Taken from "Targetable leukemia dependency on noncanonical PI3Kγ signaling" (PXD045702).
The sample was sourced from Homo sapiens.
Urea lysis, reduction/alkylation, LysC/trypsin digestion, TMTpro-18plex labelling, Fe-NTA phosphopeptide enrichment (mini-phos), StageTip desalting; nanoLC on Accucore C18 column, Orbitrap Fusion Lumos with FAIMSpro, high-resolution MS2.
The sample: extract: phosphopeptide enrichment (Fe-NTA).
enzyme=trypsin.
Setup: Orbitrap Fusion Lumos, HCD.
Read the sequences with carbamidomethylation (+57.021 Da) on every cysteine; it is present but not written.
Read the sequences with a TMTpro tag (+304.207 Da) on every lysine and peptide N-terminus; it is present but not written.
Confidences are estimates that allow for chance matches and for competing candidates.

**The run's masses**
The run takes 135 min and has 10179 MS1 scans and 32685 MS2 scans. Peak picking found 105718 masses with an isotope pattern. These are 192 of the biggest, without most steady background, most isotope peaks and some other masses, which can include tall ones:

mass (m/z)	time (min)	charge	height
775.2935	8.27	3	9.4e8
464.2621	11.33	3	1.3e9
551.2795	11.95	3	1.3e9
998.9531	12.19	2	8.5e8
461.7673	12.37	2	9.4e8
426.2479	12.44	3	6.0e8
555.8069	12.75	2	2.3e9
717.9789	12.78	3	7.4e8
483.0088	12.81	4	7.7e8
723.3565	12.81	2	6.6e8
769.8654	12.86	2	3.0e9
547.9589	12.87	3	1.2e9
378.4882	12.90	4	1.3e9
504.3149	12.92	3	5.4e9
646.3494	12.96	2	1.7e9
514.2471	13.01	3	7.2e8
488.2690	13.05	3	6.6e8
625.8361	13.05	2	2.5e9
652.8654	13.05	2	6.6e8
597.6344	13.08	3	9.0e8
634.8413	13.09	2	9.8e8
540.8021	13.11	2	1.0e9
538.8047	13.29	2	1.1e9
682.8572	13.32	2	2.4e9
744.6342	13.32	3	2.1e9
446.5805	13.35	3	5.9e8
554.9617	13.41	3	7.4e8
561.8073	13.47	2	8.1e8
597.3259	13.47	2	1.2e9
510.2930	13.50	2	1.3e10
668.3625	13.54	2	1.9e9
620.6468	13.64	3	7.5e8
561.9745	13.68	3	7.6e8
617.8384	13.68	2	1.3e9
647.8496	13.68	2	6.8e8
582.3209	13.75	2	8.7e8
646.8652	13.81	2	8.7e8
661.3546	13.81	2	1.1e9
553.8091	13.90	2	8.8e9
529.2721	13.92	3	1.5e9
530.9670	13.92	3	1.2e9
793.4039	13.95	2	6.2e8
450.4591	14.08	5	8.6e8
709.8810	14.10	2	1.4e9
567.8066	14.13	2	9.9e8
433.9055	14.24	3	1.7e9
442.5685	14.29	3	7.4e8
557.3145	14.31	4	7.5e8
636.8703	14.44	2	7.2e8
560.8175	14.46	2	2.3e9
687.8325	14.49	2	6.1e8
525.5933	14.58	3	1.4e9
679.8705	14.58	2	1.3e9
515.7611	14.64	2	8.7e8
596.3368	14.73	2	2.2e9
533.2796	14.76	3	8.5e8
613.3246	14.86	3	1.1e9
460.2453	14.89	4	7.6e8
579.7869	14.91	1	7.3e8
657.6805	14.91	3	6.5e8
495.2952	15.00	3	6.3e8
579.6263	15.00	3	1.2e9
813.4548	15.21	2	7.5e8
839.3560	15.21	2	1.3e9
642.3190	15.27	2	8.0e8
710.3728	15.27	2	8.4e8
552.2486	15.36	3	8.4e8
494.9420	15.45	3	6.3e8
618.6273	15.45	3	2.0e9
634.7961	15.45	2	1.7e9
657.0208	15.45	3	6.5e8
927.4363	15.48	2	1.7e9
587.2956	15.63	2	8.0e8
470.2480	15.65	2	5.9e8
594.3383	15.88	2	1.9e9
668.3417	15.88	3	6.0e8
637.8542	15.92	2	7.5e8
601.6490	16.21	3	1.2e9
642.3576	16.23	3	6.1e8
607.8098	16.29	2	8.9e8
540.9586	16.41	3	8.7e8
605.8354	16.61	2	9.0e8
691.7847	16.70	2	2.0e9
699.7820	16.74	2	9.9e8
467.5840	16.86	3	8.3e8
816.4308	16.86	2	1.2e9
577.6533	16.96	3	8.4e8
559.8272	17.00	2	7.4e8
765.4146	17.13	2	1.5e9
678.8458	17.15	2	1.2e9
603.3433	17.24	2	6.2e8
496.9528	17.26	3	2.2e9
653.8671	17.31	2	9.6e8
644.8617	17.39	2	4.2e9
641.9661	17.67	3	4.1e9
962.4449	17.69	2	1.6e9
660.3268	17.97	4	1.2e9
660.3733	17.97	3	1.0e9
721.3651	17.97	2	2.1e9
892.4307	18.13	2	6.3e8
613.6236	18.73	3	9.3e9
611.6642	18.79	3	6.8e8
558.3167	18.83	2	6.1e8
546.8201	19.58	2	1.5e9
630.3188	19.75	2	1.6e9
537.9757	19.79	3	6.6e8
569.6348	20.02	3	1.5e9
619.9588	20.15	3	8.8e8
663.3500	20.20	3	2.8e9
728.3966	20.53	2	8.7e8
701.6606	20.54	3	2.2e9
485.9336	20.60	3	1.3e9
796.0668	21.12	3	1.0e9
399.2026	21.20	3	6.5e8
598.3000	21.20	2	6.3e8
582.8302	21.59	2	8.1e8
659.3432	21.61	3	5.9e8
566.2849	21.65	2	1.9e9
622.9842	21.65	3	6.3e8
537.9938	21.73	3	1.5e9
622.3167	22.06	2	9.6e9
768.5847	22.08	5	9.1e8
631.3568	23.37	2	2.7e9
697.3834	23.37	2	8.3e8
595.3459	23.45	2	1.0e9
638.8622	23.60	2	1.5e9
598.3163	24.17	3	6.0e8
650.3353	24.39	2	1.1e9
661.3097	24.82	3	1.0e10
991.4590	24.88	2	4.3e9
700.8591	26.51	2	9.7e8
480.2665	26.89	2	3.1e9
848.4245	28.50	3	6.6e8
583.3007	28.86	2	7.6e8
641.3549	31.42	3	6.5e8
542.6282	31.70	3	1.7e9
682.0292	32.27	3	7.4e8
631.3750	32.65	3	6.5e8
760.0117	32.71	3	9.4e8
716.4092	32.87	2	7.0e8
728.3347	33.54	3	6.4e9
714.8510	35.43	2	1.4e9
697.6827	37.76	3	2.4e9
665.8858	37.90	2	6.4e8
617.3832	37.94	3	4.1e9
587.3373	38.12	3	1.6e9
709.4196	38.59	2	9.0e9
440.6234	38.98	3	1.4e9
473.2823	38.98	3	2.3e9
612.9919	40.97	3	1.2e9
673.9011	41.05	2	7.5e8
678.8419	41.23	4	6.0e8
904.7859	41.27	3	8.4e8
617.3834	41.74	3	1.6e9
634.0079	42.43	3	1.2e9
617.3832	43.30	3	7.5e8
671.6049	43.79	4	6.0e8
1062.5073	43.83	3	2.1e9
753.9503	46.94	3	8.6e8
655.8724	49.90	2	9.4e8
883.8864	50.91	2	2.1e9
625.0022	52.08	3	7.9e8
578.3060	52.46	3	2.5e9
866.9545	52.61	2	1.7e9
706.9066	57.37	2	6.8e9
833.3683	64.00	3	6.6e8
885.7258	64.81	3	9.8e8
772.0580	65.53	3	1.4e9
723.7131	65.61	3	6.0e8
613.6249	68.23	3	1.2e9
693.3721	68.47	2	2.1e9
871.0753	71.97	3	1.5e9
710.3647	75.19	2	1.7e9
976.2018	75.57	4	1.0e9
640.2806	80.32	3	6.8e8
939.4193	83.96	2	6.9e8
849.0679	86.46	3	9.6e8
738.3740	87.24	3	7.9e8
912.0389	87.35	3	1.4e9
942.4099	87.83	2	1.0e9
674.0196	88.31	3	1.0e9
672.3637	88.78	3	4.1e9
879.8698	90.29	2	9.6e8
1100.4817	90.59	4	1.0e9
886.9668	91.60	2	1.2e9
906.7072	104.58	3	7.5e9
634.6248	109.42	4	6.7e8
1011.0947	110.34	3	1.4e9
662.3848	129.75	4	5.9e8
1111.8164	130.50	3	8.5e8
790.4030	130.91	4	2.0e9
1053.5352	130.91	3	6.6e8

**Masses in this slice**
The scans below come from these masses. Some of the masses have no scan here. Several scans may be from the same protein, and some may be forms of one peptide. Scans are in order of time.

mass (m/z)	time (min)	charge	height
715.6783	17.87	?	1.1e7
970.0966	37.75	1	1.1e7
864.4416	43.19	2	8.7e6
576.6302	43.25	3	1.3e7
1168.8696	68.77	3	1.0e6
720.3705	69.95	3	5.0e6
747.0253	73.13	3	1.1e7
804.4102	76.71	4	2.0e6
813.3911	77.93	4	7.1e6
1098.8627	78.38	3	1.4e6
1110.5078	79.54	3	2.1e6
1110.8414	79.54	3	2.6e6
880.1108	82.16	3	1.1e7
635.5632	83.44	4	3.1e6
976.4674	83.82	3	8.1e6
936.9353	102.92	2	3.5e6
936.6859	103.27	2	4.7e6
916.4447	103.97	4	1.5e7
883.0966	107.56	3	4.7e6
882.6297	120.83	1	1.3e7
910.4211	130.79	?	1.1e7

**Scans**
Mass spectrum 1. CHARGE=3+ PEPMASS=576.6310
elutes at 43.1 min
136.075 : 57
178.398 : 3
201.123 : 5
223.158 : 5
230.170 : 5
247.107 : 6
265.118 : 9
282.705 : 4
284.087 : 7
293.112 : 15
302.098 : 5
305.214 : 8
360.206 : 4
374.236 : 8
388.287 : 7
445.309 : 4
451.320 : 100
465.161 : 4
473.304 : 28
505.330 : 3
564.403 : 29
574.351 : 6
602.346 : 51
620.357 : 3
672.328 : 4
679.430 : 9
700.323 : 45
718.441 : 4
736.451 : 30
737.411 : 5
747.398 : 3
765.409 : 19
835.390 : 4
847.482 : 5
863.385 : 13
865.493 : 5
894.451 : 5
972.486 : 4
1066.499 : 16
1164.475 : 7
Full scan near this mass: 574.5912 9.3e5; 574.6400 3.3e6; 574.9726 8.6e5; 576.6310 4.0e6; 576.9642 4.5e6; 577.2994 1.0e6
Ions assigned:
136.08,imm. Y
265.12,internal-EY-CO
282.71,y2(2+)
284.09,internal-EGD-H2O
293.11,internal-EY
302.10,internal-EGD
305.21,tag ion
451.32,y1
465.16,internal-YEGD
473.30,b2-H3PO4
564.40,y2
602.35,b3-H3PO4
672.33,a3
679.43,y3
700.32,b3
718.44,y4-H2O
736.45,y4
765.41,b4-H3PO4
835.39,a4
847.48,y5-H2O
863.39,b4
865.49,y5
894.45,b5-H3PO4
1066.50,b7-H3PO4
1164.48,b7
Interpretation: S[+79.9663]VEYEGDLK, probability 99%
Source protein: TP53-binding protein 1 (TP53BP1, Q12888)

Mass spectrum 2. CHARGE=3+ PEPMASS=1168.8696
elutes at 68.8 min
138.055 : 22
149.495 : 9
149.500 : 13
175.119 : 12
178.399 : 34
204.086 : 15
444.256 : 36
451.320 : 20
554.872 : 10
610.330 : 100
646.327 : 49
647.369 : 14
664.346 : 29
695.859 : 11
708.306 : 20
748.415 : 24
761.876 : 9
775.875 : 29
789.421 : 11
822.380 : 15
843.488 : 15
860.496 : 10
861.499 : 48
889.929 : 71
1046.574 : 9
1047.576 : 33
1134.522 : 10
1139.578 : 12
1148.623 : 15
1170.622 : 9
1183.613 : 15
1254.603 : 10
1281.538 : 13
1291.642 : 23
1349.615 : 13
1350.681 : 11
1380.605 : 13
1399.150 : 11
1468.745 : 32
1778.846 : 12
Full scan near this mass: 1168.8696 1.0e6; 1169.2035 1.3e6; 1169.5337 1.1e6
Ions assigned:
175.12,y1
444.26,y4
610.33,y6-H3PO4
646.33,b9(2+)
695.86,b10(2+)
708.31,y6
775.88,b11(2+)
889.93,b13(2+)
1047.58,b7
1134.52,b17(2+)
1139.58,y12-H3PO4
1254.60,y13-H3PO4
1291.64,b9
1349.62,b22(2+)
1399.15,b23(2+)
1778.85,b13
Interpretation: GREETVAEDVCIDLTCDSGSQAVPS[+79.9663]PATR, probability 90%
Source protein: TP53-binding protein 1 (TP53BP1, Q12888)

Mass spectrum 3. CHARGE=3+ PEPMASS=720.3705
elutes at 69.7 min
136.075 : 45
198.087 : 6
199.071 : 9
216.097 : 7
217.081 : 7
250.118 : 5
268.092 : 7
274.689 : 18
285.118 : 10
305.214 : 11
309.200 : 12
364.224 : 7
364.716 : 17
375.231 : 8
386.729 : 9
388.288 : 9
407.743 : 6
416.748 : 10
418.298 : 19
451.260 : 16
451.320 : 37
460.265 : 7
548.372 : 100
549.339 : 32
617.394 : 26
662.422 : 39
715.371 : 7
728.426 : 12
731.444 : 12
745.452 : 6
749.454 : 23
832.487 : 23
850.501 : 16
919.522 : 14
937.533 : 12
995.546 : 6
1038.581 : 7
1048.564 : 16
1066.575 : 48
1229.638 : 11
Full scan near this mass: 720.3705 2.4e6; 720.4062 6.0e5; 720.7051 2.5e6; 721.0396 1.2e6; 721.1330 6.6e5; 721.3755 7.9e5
Ions assigned:
136.08,imm. Y
198.09,internal-SQ-H2O
199.07,internal-SE-H2O
216.10,internal-SQ
217.08,internal-SE
274.69,y2(2+)
305.21,tag ion
309.20,y3-H3PO4(2+)
416.75,y5-H3PO4(2+)
418.30,b1
451.32,y1
548.37,y2
549.34,b2
617.39,y3-H3PO4
662.42,b3
715.37,y3
731.44,b4-H2O
745.45,y4-H3PO4
749.45,b4
832.49,b5-H2O
850.50,b5
919.52,b6-H2O
937.53,b6
995.55,y6-H3PO4
1038.58,a7
1048.56,b7-H2O
1066.58,b7
1229.64,b8
Interpretation: LMLSTSEYSQS[+79.9663]PK, probability 99%
Source protein: TP53-binding protein 1 (TP53BP1, Q12888)

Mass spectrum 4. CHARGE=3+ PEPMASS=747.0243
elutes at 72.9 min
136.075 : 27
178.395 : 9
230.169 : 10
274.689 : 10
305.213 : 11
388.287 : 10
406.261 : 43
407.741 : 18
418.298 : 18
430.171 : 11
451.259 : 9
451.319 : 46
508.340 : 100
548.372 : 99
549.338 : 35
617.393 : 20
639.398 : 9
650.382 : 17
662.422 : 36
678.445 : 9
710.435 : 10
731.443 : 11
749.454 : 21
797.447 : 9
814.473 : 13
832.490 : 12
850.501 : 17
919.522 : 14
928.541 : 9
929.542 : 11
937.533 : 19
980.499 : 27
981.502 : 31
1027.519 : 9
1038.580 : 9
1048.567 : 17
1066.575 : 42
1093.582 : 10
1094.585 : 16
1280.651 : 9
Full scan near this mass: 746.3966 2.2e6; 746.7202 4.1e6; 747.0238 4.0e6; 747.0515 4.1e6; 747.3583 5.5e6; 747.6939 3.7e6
Against scan 3, the neutral mass is about 79.96 Da heavier. The peaks in common include scan 3's b3, b4, b5, b6, b7, y1, y2 and y2(2+).
Ions assigned:
136.08,imm. Y
274.69,y2(2+)
305.21,tag ion
418.30,b1
451.32,y1
548.37,y2
549.34,b2
617.39,y3-H3PO4
662.42,b3
731.44,b4-H2O
749.45,b4
832.49,b5-H2O
850.50,b5
919.52,b6-H2O
937.53,b6
1038.58,a7
1048.57,b7-H2O
1066.58,b7
Interpretation: LMLSTSEYS[+79.9663]QS[+79.9663]PK, probability 95%
Source protein: TP53-binding protein 1 (TP53BP1, Q12888)

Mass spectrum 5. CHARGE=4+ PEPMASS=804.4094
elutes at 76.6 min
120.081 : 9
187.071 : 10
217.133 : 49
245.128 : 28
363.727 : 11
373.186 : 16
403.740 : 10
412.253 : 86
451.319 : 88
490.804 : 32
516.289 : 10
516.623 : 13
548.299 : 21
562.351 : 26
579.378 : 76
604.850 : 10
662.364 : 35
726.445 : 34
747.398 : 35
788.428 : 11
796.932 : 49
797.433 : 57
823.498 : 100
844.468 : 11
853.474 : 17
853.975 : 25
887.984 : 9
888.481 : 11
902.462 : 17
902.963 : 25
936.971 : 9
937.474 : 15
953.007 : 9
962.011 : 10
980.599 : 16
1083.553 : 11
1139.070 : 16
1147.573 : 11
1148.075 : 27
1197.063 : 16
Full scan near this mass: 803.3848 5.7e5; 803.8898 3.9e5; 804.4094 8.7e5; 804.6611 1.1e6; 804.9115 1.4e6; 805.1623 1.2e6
Ions assigned:
120.08,imm. F
187.07,internal-EG
217.13,internal-PF-CO
245.13,internal-PF
363.73,y3(2+)
373.19,internal-PFQ
403.74,y4-NH3(2+)
412.25,y4(2+)
451.32,y1
490.80,b3(2+)
548.30,b2
562.35,y2-NH3
579.38,y2
604.85,b5(2+)
662.36,b6(2+)
726.45,y3
747.40,b8-H3PO4(2+)
796.93,b9-H3PO4(2+)
797.43,b9-H3PO4(2+) 13C
823.50,y4
853.47,b10-H3PO4(2+)
853.98,b10-H3PO4(2+) 13C
902.46,b10(2+)
902.96,b10(2+) 13C
936.97,b11-H2O(2+)
937.47,b11-NH3(2+)
980.60,b3
1147.57,b16-H3PO4(2+)
1148.08,b16-H3PO4(2+) 13C
Interpretation: QDKPMDTS[+79.9663]VLSEEGGEPFQK, probability 60%; or QDKPMDT[+79.9663]SVLSEEGGEPFQK, probability 35%
Too few site-determining ions to place the modification firmly.
Source protein: TP53-binding protein 1 (TP53BP1, Q12888)

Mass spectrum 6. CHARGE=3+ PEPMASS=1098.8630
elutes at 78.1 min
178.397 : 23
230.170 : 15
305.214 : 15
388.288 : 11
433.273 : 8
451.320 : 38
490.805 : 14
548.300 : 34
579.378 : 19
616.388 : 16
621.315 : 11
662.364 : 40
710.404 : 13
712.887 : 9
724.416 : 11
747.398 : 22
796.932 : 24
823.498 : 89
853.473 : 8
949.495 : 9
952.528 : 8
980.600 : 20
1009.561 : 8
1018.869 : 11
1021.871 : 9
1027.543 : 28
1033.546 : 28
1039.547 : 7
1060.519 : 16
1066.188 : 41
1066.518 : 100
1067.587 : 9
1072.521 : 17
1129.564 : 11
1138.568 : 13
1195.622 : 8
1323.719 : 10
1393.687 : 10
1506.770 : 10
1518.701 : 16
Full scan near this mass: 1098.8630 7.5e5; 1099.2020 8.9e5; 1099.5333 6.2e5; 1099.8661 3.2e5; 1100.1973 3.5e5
Ions assigned:
305.21,tag ion
433.27,b1
451.32,y1
490.81,b3(2+)
548.30,b2
579.38,y2
662.36,b6(2+)
712.89,b7(2+)
747.40,b8-H3PO4(2+)
796.93,b9-H3PO4(2+)
823.50,y4
853.47,b10-H3PO4(2+)
980.60,b3
1009.56,y6
1195.62,y8
1323.72,b6
1393.69,y10-H3PO4
1506.77,y11-H3PO4
Interpretation: QDKPMDTS[+79.9663]VLS[+79.9663]EEGGEPFQK, probability 95%
Source protein: TP53-binding protein 1 (TP53BP1, Q12888)

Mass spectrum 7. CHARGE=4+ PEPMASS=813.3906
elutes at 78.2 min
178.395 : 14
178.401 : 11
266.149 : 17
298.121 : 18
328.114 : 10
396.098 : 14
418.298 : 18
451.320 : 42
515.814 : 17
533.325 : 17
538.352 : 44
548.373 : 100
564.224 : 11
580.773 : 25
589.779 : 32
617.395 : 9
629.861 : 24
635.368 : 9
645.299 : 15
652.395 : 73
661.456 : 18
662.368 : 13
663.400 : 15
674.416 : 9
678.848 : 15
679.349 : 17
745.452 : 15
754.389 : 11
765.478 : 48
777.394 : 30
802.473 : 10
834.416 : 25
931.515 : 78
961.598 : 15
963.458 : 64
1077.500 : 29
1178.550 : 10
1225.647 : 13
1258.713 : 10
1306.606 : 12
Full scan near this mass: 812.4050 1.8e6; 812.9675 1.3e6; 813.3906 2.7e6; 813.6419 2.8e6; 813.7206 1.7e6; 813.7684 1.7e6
Ions assigned:
396.10,internal-PMS[+79.9663]
418.30,b1
451.32,y1
515.81,y7-H3PO4(2+)
533.33,b2
538.35,y2
629.86,y9-H3PO4(2+)
635.37,y3-NH3
652.40,y3
662.37,b3
678.85,y9(2+)
679.35,y9(2+) 13C
765.48,y4
777.39,b4
834.42,b5
961.60,y6
963.46,b6
1077.50,b7
1178.55,b8
1258.71,y9-H3PO4
1306.61,b9
Interpretation: IDEDGENTQIEDTEPMS[+79.9663]PVLNSK with an M+1 precursor, probability 99%
Source protein: TP53-binding protein 1 (TP53BP1, Q12888)

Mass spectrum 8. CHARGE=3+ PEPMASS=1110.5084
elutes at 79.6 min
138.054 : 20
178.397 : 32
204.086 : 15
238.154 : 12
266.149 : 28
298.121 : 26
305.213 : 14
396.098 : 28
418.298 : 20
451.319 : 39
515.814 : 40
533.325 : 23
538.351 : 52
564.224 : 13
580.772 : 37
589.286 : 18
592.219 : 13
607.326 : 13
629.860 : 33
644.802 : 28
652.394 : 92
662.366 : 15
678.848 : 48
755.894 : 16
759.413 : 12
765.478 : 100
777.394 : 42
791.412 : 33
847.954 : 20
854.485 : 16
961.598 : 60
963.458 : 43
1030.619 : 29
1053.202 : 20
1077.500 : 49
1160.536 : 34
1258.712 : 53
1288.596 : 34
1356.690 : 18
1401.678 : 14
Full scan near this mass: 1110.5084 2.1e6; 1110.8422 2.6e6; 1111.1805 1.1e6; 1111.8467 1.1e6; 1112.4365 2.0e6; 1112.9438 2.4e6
Ions assigned:
305.21,tag ion
396.10,internal-PMS[+79.9663]
418.30,b1
451.32,y1
515.81,y7-H3PO4(2+)
533.33,b2
538.35,y2
592.22,internal-PMS[+79.9663]PV
629.86,y9-H3PO4(2+)
652.39,y3
662.37,b3
678.85,y9(2+)
765.48,y4
777.39,b4
961.60,y6
963.46,b6
1030.62,y7-H3PO4
1077.50,b7
1160.54,b8-H3PO4
1258.71,y9-H3PO4
1288.60,b9-H3PO4
1356.69,y9
1401.68,b10-H3PO4
Interpretation: IDEDGENT[+79.9663]QIEDTEPMS[+79.9663]PVLNSK, probability 99%
Source protein: TP53-binding protein 1 (TP53BP1, Q12888)

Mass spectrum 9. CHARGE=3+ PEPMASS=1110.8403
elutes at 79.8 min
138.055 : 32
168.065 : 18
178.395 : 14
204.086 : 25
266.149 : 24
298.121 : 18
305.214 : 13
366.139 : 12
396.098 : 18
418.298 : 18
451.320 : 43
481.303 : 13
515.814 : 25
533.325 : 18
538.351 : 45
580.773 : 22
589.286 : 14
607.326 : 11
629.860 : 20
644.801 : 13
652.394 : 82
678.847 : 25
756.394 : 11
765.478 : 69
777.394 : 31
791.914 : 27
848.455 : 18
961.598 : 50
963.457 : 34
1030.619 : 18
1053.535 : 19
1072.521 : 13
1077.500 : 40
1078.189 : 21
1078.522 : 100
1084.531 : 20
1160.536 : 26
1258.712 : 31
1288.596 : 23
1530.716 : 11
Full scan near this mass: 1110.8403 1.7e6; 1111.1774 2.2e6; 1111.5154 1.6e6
Ions assigned:
305.21,tag ion
396.10,internal-PMS[+79.9663]
418.30,b1
451.32,y1
481.30,y6(2+)
515.81,y7-H3PO4(2+)
533.33,b2
538.35,y2
629.86,y9-H3PO4(2+)
652.39,y3
678.85,y9(2+)
765.48,y4
777.39,b4
961.60,y6
963.46,b6
1030.62,y7-H3PO4
1077.50,b7
1160.54,b8-H3PO4
1258.71,y9-H3PO4
1288.60,b9-H3PO4
1530.72,b11-H3PO4
Interpretation: IDEDGENT[+79.9663]QIEDTEPMS[+79.9663]PVLNSK with an M+1 precursor, probability 99%
Source protein: TP53-binding protein 1 (TP53BP1, Q12888)

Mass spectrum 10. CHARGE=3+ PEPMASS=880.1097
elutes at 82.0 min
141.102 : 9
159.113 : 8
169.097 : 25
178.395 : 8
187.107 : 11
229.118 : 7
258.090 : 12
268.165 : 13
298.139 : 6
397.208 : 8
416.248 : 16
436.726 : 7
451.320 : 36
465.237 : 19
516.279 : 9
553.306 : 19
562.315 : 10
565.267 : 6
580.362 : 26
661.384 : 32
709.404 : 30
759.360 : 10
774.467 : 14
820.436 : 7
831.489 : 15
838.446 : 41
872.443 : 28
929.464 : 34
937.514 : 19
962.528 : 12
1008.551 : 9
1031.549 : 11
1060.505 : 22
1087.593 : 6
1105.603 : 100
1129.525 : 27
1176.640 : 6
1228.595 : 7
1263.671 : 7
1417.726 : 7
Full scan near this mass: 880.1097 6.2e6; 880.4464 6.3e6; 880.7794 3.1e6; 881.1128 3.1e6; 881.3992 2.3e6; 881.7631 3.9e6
Ions assigned:
141.10,internal-AP-CO
159.11,internal-SV-CO
169.10,internal-AP
187.11,internal-SV
229.12,internal-VE
268.17,internal-PAV
397.21,internal-PAVE
451.32,y1
553.31,y7(2+)
562.32,b3-H3PO4
580.36,y2
661.38,b4-H3PO4
709.40,y3
759.36,b4
774.47,b5-H3PO4
820.44,y4-H2O
831.49,b6-H3PO4
838.45,y4
872.44,b5
929.46,b6
937.51,y5
962.53,b7-H3PO4
1008.55,y6
1060.51,b7
1087.59,y7-H2O
1105.60,y7
1129.53,b8-H2O
1176.64,y8
1228.60,b9-H2O
1263.67,y9
Interpretation: TS[+79.9663]SVLGMSVESAPAVEEEK, probability 45%; or TSS[+79.9663]VLGMSVESAPAVEEEK, probability 40%; or T[+79.9663]SSVLGMSVESAPAVEEEK, probability 10%
Too few site-determining ions to place the modification firmly.
Source protein: TP53-binding protein 1 (TP53BP1, Q12888)

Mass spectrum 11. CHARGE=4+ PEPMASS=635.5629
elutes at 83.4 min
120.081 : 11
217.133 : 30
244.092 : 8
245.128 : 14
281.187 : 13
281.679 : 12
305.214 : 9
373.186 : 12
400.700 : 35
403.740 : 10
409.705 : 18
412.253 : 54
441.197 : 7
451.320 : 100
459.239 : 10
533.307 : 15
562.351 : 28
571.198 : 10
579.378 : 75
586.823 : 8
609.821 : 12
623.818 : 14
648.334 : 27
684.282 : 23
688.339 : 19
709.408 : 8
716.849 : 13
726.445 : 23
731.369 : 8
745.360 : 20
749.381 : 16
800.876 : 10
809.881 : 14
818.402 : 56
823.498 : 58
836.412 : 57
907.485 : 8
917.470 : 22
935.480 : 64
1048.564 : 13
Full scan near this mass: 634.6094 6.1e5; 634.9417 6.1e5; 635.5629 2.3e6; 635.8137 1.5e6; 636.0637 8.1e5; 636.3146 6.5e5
Against scan 6, this peptide measures about 755.34 Da lighter. The peaks in common include scan 6's y1, y2 and y4.
Ions assigned:
120.08,imm. F
217.13,internal-PF-CO
244.09,internal-EGG
245.13,internal-PF
281.68,y2-NH3(2+)
305.21,tag ion
373.19,internal-PFQ
403.74,y4-NH3(2+)
412.25,y4(2+)
451.32,y1
533.31,b2
562.35,y2-NH3
579.38,y2
648.33,b3
726.45,y3
731.37,b4-H2O
749.38,b4
818.40,b5-H2O
823.50,y4
836.41,b5
907.49,a6
917.47,b6-H2O
935.48,b6
1048.56,b7
Interpretation: PMDTSVLS[+79.9663]EEGGEPFQK, probability 98%
Source protein: TP53-binding protein 1 (TP53BP1, Q12888)

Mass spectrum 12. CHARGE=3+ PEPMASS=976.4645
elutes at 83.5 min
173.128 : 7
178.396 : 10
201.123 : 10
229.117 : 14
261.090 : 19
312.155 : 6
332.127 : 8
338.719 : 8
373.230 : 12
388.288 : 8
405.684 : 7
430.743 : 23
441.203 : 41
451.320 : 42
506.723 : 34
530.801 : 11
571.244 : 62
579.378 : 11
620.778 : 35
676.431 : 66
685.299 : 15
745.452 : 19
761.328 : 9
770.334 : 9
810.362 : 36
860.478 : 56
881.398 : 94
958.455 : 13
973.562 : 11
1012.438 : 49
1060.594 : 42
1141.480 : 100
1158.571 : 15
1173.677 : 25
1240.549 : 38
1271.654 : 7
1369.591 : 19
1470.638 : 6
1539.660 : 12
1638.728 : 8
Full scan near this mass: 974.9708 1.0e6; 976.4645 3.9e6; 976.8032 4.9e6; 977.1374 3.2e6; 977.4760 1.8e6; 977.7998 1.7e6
Ions assigned:
173.13,internal-IS-CO
201.12,internal-IS
229.12,internal-EV
261.09,internal-ME
332.13,internal-EAM
338.72,y3(2+)
373.23,y4-H3PO4(2+)
430.74,y5-H3PO4(2+)
451.32,y1
530.80,y7-H3PO4(2+)
579.38,y2
676.43,y3
745.45,y4-H3PO4
810.36,b4
860.48,y5-H3PO4
881.40,b5
958.46,y5
973.56,y6-H3PO4
1012.44,b6
1060.59,y7-H3PO4
1141.48,b7
1158.57,y7
1173.68,y8-H3PO4
1240.55,b8
1271.65,y8
1369.59,b9
1470.64,b10
1539.66,b11-H2O
1638.73,b12-H2O
Interpretation: ECSEAMEVETSVISIDS[+79.9663]PQK, probability 99%
Source protein: TP53-binding protein 1 (TP53BP1, Q12888)

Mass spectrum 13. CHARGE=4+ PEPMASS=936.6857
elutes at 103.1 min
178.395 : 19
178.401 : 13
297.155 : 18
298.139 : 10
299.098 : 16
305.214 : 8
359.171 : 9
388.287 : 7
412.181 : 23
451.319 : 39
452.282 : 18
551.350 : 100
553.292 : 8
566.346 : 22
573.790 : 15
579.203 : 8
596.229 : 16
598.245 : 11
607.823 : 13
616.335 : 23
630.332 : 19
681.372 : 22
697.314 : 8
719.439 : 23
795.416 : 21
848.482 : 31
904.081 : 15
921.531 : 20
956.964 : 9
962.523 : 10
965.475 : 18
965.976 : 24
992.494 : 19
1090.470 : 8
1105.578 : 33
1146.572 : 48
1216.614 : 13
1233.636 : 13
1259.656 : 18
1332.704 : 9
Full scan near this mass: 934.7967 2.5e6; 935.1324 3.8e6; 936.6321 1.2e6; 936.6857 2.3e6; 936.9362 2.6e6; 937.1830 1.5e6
Ions assigned:
297.16,internal-PAQ
298.14,internal-PAE
305.21,tag ion
359.17,internal-LMN
412.18,internal-PAEN
451.32,y1
452.28,b1
551.35,b2
553.29,y7-H3PO4(2+)
566.35,y2
598.25,internal-PAQDGE
681.37,y3
719.44,b4
795.42,y4
848.48,b5
962.52,b6
965.48,y15-H3PO4(2+)
965.98,y15-H3PO4(2+) 13C
992.49,y6-H3PO4
1090.47,y6
1105.58,y7-H3PO4
1146.57,b8-H3PO4
1233.64,y8-H3PO4
1259.66,b9-H3PO4
1332.70,y9-H3PO4
Interpretation: FVPAENDS[+79.9663]ILMNPAQDGEVQLS[+79.9663]QNDDK with an M+1 precursor, probability 95%
Source protein: TP53-binding protein 1 (TP53BP1, Q12888)

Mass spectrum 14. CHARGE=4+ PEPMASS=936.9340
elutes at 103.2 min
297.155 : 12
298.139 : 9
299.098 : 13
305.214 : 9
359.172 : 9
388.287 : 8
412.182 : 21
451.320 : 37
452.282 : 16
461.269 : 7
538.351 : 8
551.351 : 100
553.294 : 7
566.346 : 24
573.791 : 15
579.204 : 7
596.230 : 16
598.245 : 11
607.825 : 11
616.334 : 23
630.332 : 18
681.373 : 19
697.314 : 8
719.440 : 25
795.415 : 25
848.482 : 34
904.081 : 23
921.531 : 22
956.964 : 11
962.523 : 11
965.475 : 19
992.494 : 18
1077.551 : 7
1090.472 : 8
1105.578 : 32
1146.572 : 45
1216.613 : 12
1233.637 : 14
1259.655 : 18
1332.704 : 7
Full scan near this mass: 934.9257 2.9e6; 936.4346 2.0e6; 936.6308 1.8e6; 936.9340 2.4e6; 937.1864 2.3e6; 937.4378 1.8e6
Ions assigned:
297.16,internal-PAQ
298.14,internal-PAE
305.21,tag ion
412.18,internal-PAEN
451.32,y1
452.28,b1
551.35,b2
553.29,y7-H3PO4(2+)
566.35,y2
598.25,internal-PAQDGE
681.37,y3
719.44,b4
795.42,y4
848.48,b5
962.52,b6
965.48,y15-H3PO4(2+)
992.49,y6-H3PO4
1077.55,b7
1090.47,y6
1105.58,y7-H3PO4
1146.57,b8-H3PO4
1233.64,y8-H3PO4
1259.66,b9-H3PO4
1332.70,y9-H3PO4
Interpretation: FVPAENDS[+79.9663]ILMN[+0.9840]PAQDGEVQLS[+79.9663]QNDDK with an M+1 precursor, probability 55%; or FVPAENDS[+79.9663]ILMNPAQDGEVQLS[+79.9663]QNDDK with an M+2 precursor, probability 30%
The 1 Da shift has two readings: isotope or deamidation.
Source protein: TP53-binding protein 1 (TP53BP1, Q12888)

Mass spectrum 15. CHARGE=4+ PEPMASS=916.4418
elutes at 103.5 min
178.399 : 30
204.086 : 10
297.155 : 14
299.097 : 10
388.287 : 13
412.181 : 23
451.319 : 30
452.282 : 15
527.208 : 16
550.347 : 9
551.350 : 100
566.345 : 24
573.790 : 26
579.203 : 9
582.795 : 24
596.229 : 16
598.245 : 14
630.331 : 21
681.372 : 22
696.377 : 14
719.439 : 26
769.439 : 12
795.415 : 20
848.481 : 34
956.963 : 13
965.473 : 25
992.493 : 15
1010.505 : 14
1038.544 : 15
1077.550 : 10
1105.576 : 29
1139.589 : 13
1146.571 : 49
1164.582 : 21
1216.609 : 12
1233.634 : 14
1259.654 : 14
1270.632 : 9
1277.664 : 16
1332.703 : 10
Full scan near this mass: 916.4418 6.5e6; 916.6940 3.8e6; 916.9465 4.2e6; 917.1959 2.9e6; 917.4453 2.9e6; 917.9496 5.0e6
Ions assigned:
297.16,internal-PAQ
412.18,internal-PAEN
451.32,y1
452.28,b1
527.21,internal-PAEND
551.35,b2
566.35,y2
598.25,internal-PAQDGE
681.37,y3
719.44,b4
795.42,y4
848.48,b5
965.47,y15-H3PO4(2+)
992.49,y6-H3PO4
1077.55,b7
1105.58,y7-H3PO4
1146.57,b8-H2O
1164.58,b8
1233.63,y8-H3PO4
1259.65,b9-H2O
1277.66,b9
1332.70,y9-H3PO4
Interpretation: FVPAENDSILMNPAQDGEVQLS[+79.9663]QNDDK, probability 99%
Source protein: TP53-binding protein 1 (TP53BP1, Q12888)

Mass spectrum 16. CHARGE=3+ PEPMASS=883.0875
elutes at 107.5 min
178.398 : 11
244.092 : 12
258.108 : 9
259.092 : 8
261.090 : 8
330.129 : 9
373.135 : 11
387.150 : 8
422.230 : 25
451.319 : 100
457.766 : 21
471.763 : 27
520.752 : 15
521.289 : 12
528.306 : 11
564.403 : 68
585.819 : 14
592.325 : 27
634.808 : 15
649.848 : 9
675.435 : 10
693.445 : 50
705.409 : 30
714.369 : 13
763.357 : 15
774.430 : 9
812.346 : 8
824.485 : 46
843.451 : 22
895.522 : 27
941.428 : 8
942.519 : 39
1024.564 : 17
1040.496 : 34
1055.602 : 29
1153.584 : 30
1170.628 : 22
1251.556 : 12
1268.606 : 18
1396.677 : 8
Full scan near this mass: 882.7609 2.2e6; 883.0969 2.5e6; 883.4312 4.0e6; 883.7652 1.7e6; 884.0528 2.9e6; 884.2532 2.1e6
Ions assigned:
244.09,internal-DQ
258.11,internal-QE
259.09,internal-EE
261.09,internal-ME
330.13,internal-EEA
373.14,internal-DQE
387.15,internal-QEE
451.32,y1
521.29,b2
564.40,y2
592.33,b3
675.44,y3-H2O
693.45,y3
705.41,b4
774.43,b5-H3PO4
824.49,y4
895.52,y5
941.43,b6-H3PO4
1024.56,y6
1040.50,b7-H3PO4
1153.58,b8-H3PO4
1251.56,b8
1268.61,b9-H3PO4
Interpretation: SEALS[+79.9663]S[+79.9663]VLDQEEAMEIK, probability 99%
Source protein: TP53-binding protein 1 (TP53BP1, Q12888)

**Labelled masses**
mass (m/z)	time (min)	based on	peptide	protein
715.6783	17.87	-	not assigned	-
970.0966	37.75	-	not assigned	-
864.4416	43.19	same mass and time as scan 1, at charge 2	S[+79.9663]VEYEGDLK	TP53BP1
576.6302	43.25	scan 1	S[+79.9663]VEYEGDLK	TP53BP1
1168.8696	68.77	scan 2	GREETVAEDVCIDLTCDSGSQAVPS[+79.9663]PATR	TP53BP1
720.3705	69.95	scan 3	LMLSTSEYSQS[+79.9663]PK	TP53BP1
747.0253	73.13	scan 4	LMLSTSEYS[+79.9663]QS[+79.9663]PK	TP53BP1
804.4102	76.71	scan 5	QDKPMDTS[+79.9663]VLSEEGGEPFQK (site uncertain)	TP53BP1
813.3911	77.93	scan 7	IDEDGENTQIEDTEPMS[+79.9663]PVLNSK with an M+1 precursor	TP53BP1
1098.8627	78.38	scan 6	QDKPMDTS[+79.9663]VLS[+79.9663]EEGGEPFQK	TP53BP1
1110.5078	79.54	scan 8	IDEDGENT[+79.9663]QIEDTEPMS[+79.9663]PVLNSK	TP53BP1
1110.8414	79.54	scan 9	IDEDGENT[+79.9663]QIEDTEPMS[+79.9663]PVLNSK with an M+1 precursor	TP53BP1
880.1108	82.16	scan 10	TS[+79.9663]SVLGMSVESAPAVEEEK (site uncertain)	TP53BP1
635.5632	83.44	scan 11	PMDTSVLS[+79.9663]EEGGEPFQK	TP53BP1
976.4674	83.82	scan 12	ECSEAMEVETSVISIDS[+79.9663]PQK	TP53BP1
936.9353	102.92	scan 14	FVPAENDS[+79.9663]ILMN[+0.9840]PAQDGEVQLS[+79.9663]QNDDK with an M+1 precursor (uncertain)	TP53BP1
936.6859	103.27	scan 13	FVPAENDS[+79.9663]ILMNPAQDGEVQLS[+79.9663]QNDDK with an M+1 precursor	TP53BP1
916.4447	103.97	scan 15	FVPAENDSILMNPAQDGEVQLS[+79.9663]QNDDK	TP53BP1
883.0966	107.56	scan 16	SEALS[+79.9663]S[+79.9663]VLDQEEAMEIK	TP53BP1
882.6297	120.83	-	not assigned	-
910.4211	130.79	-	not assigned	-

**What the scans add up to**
- Scans 1, 2, 3, 4, 5, 6, 7, 8, 9, 10, 11, 12, 13, 14, 15 and 16: 10 peptides of TP53-binding protein 1 (TP53BP1, Q12888). These scans cover residues 117-135, 388-407, 515-527, 536-585, 606-651, 711-730 and 809-817 of its 1972 residues.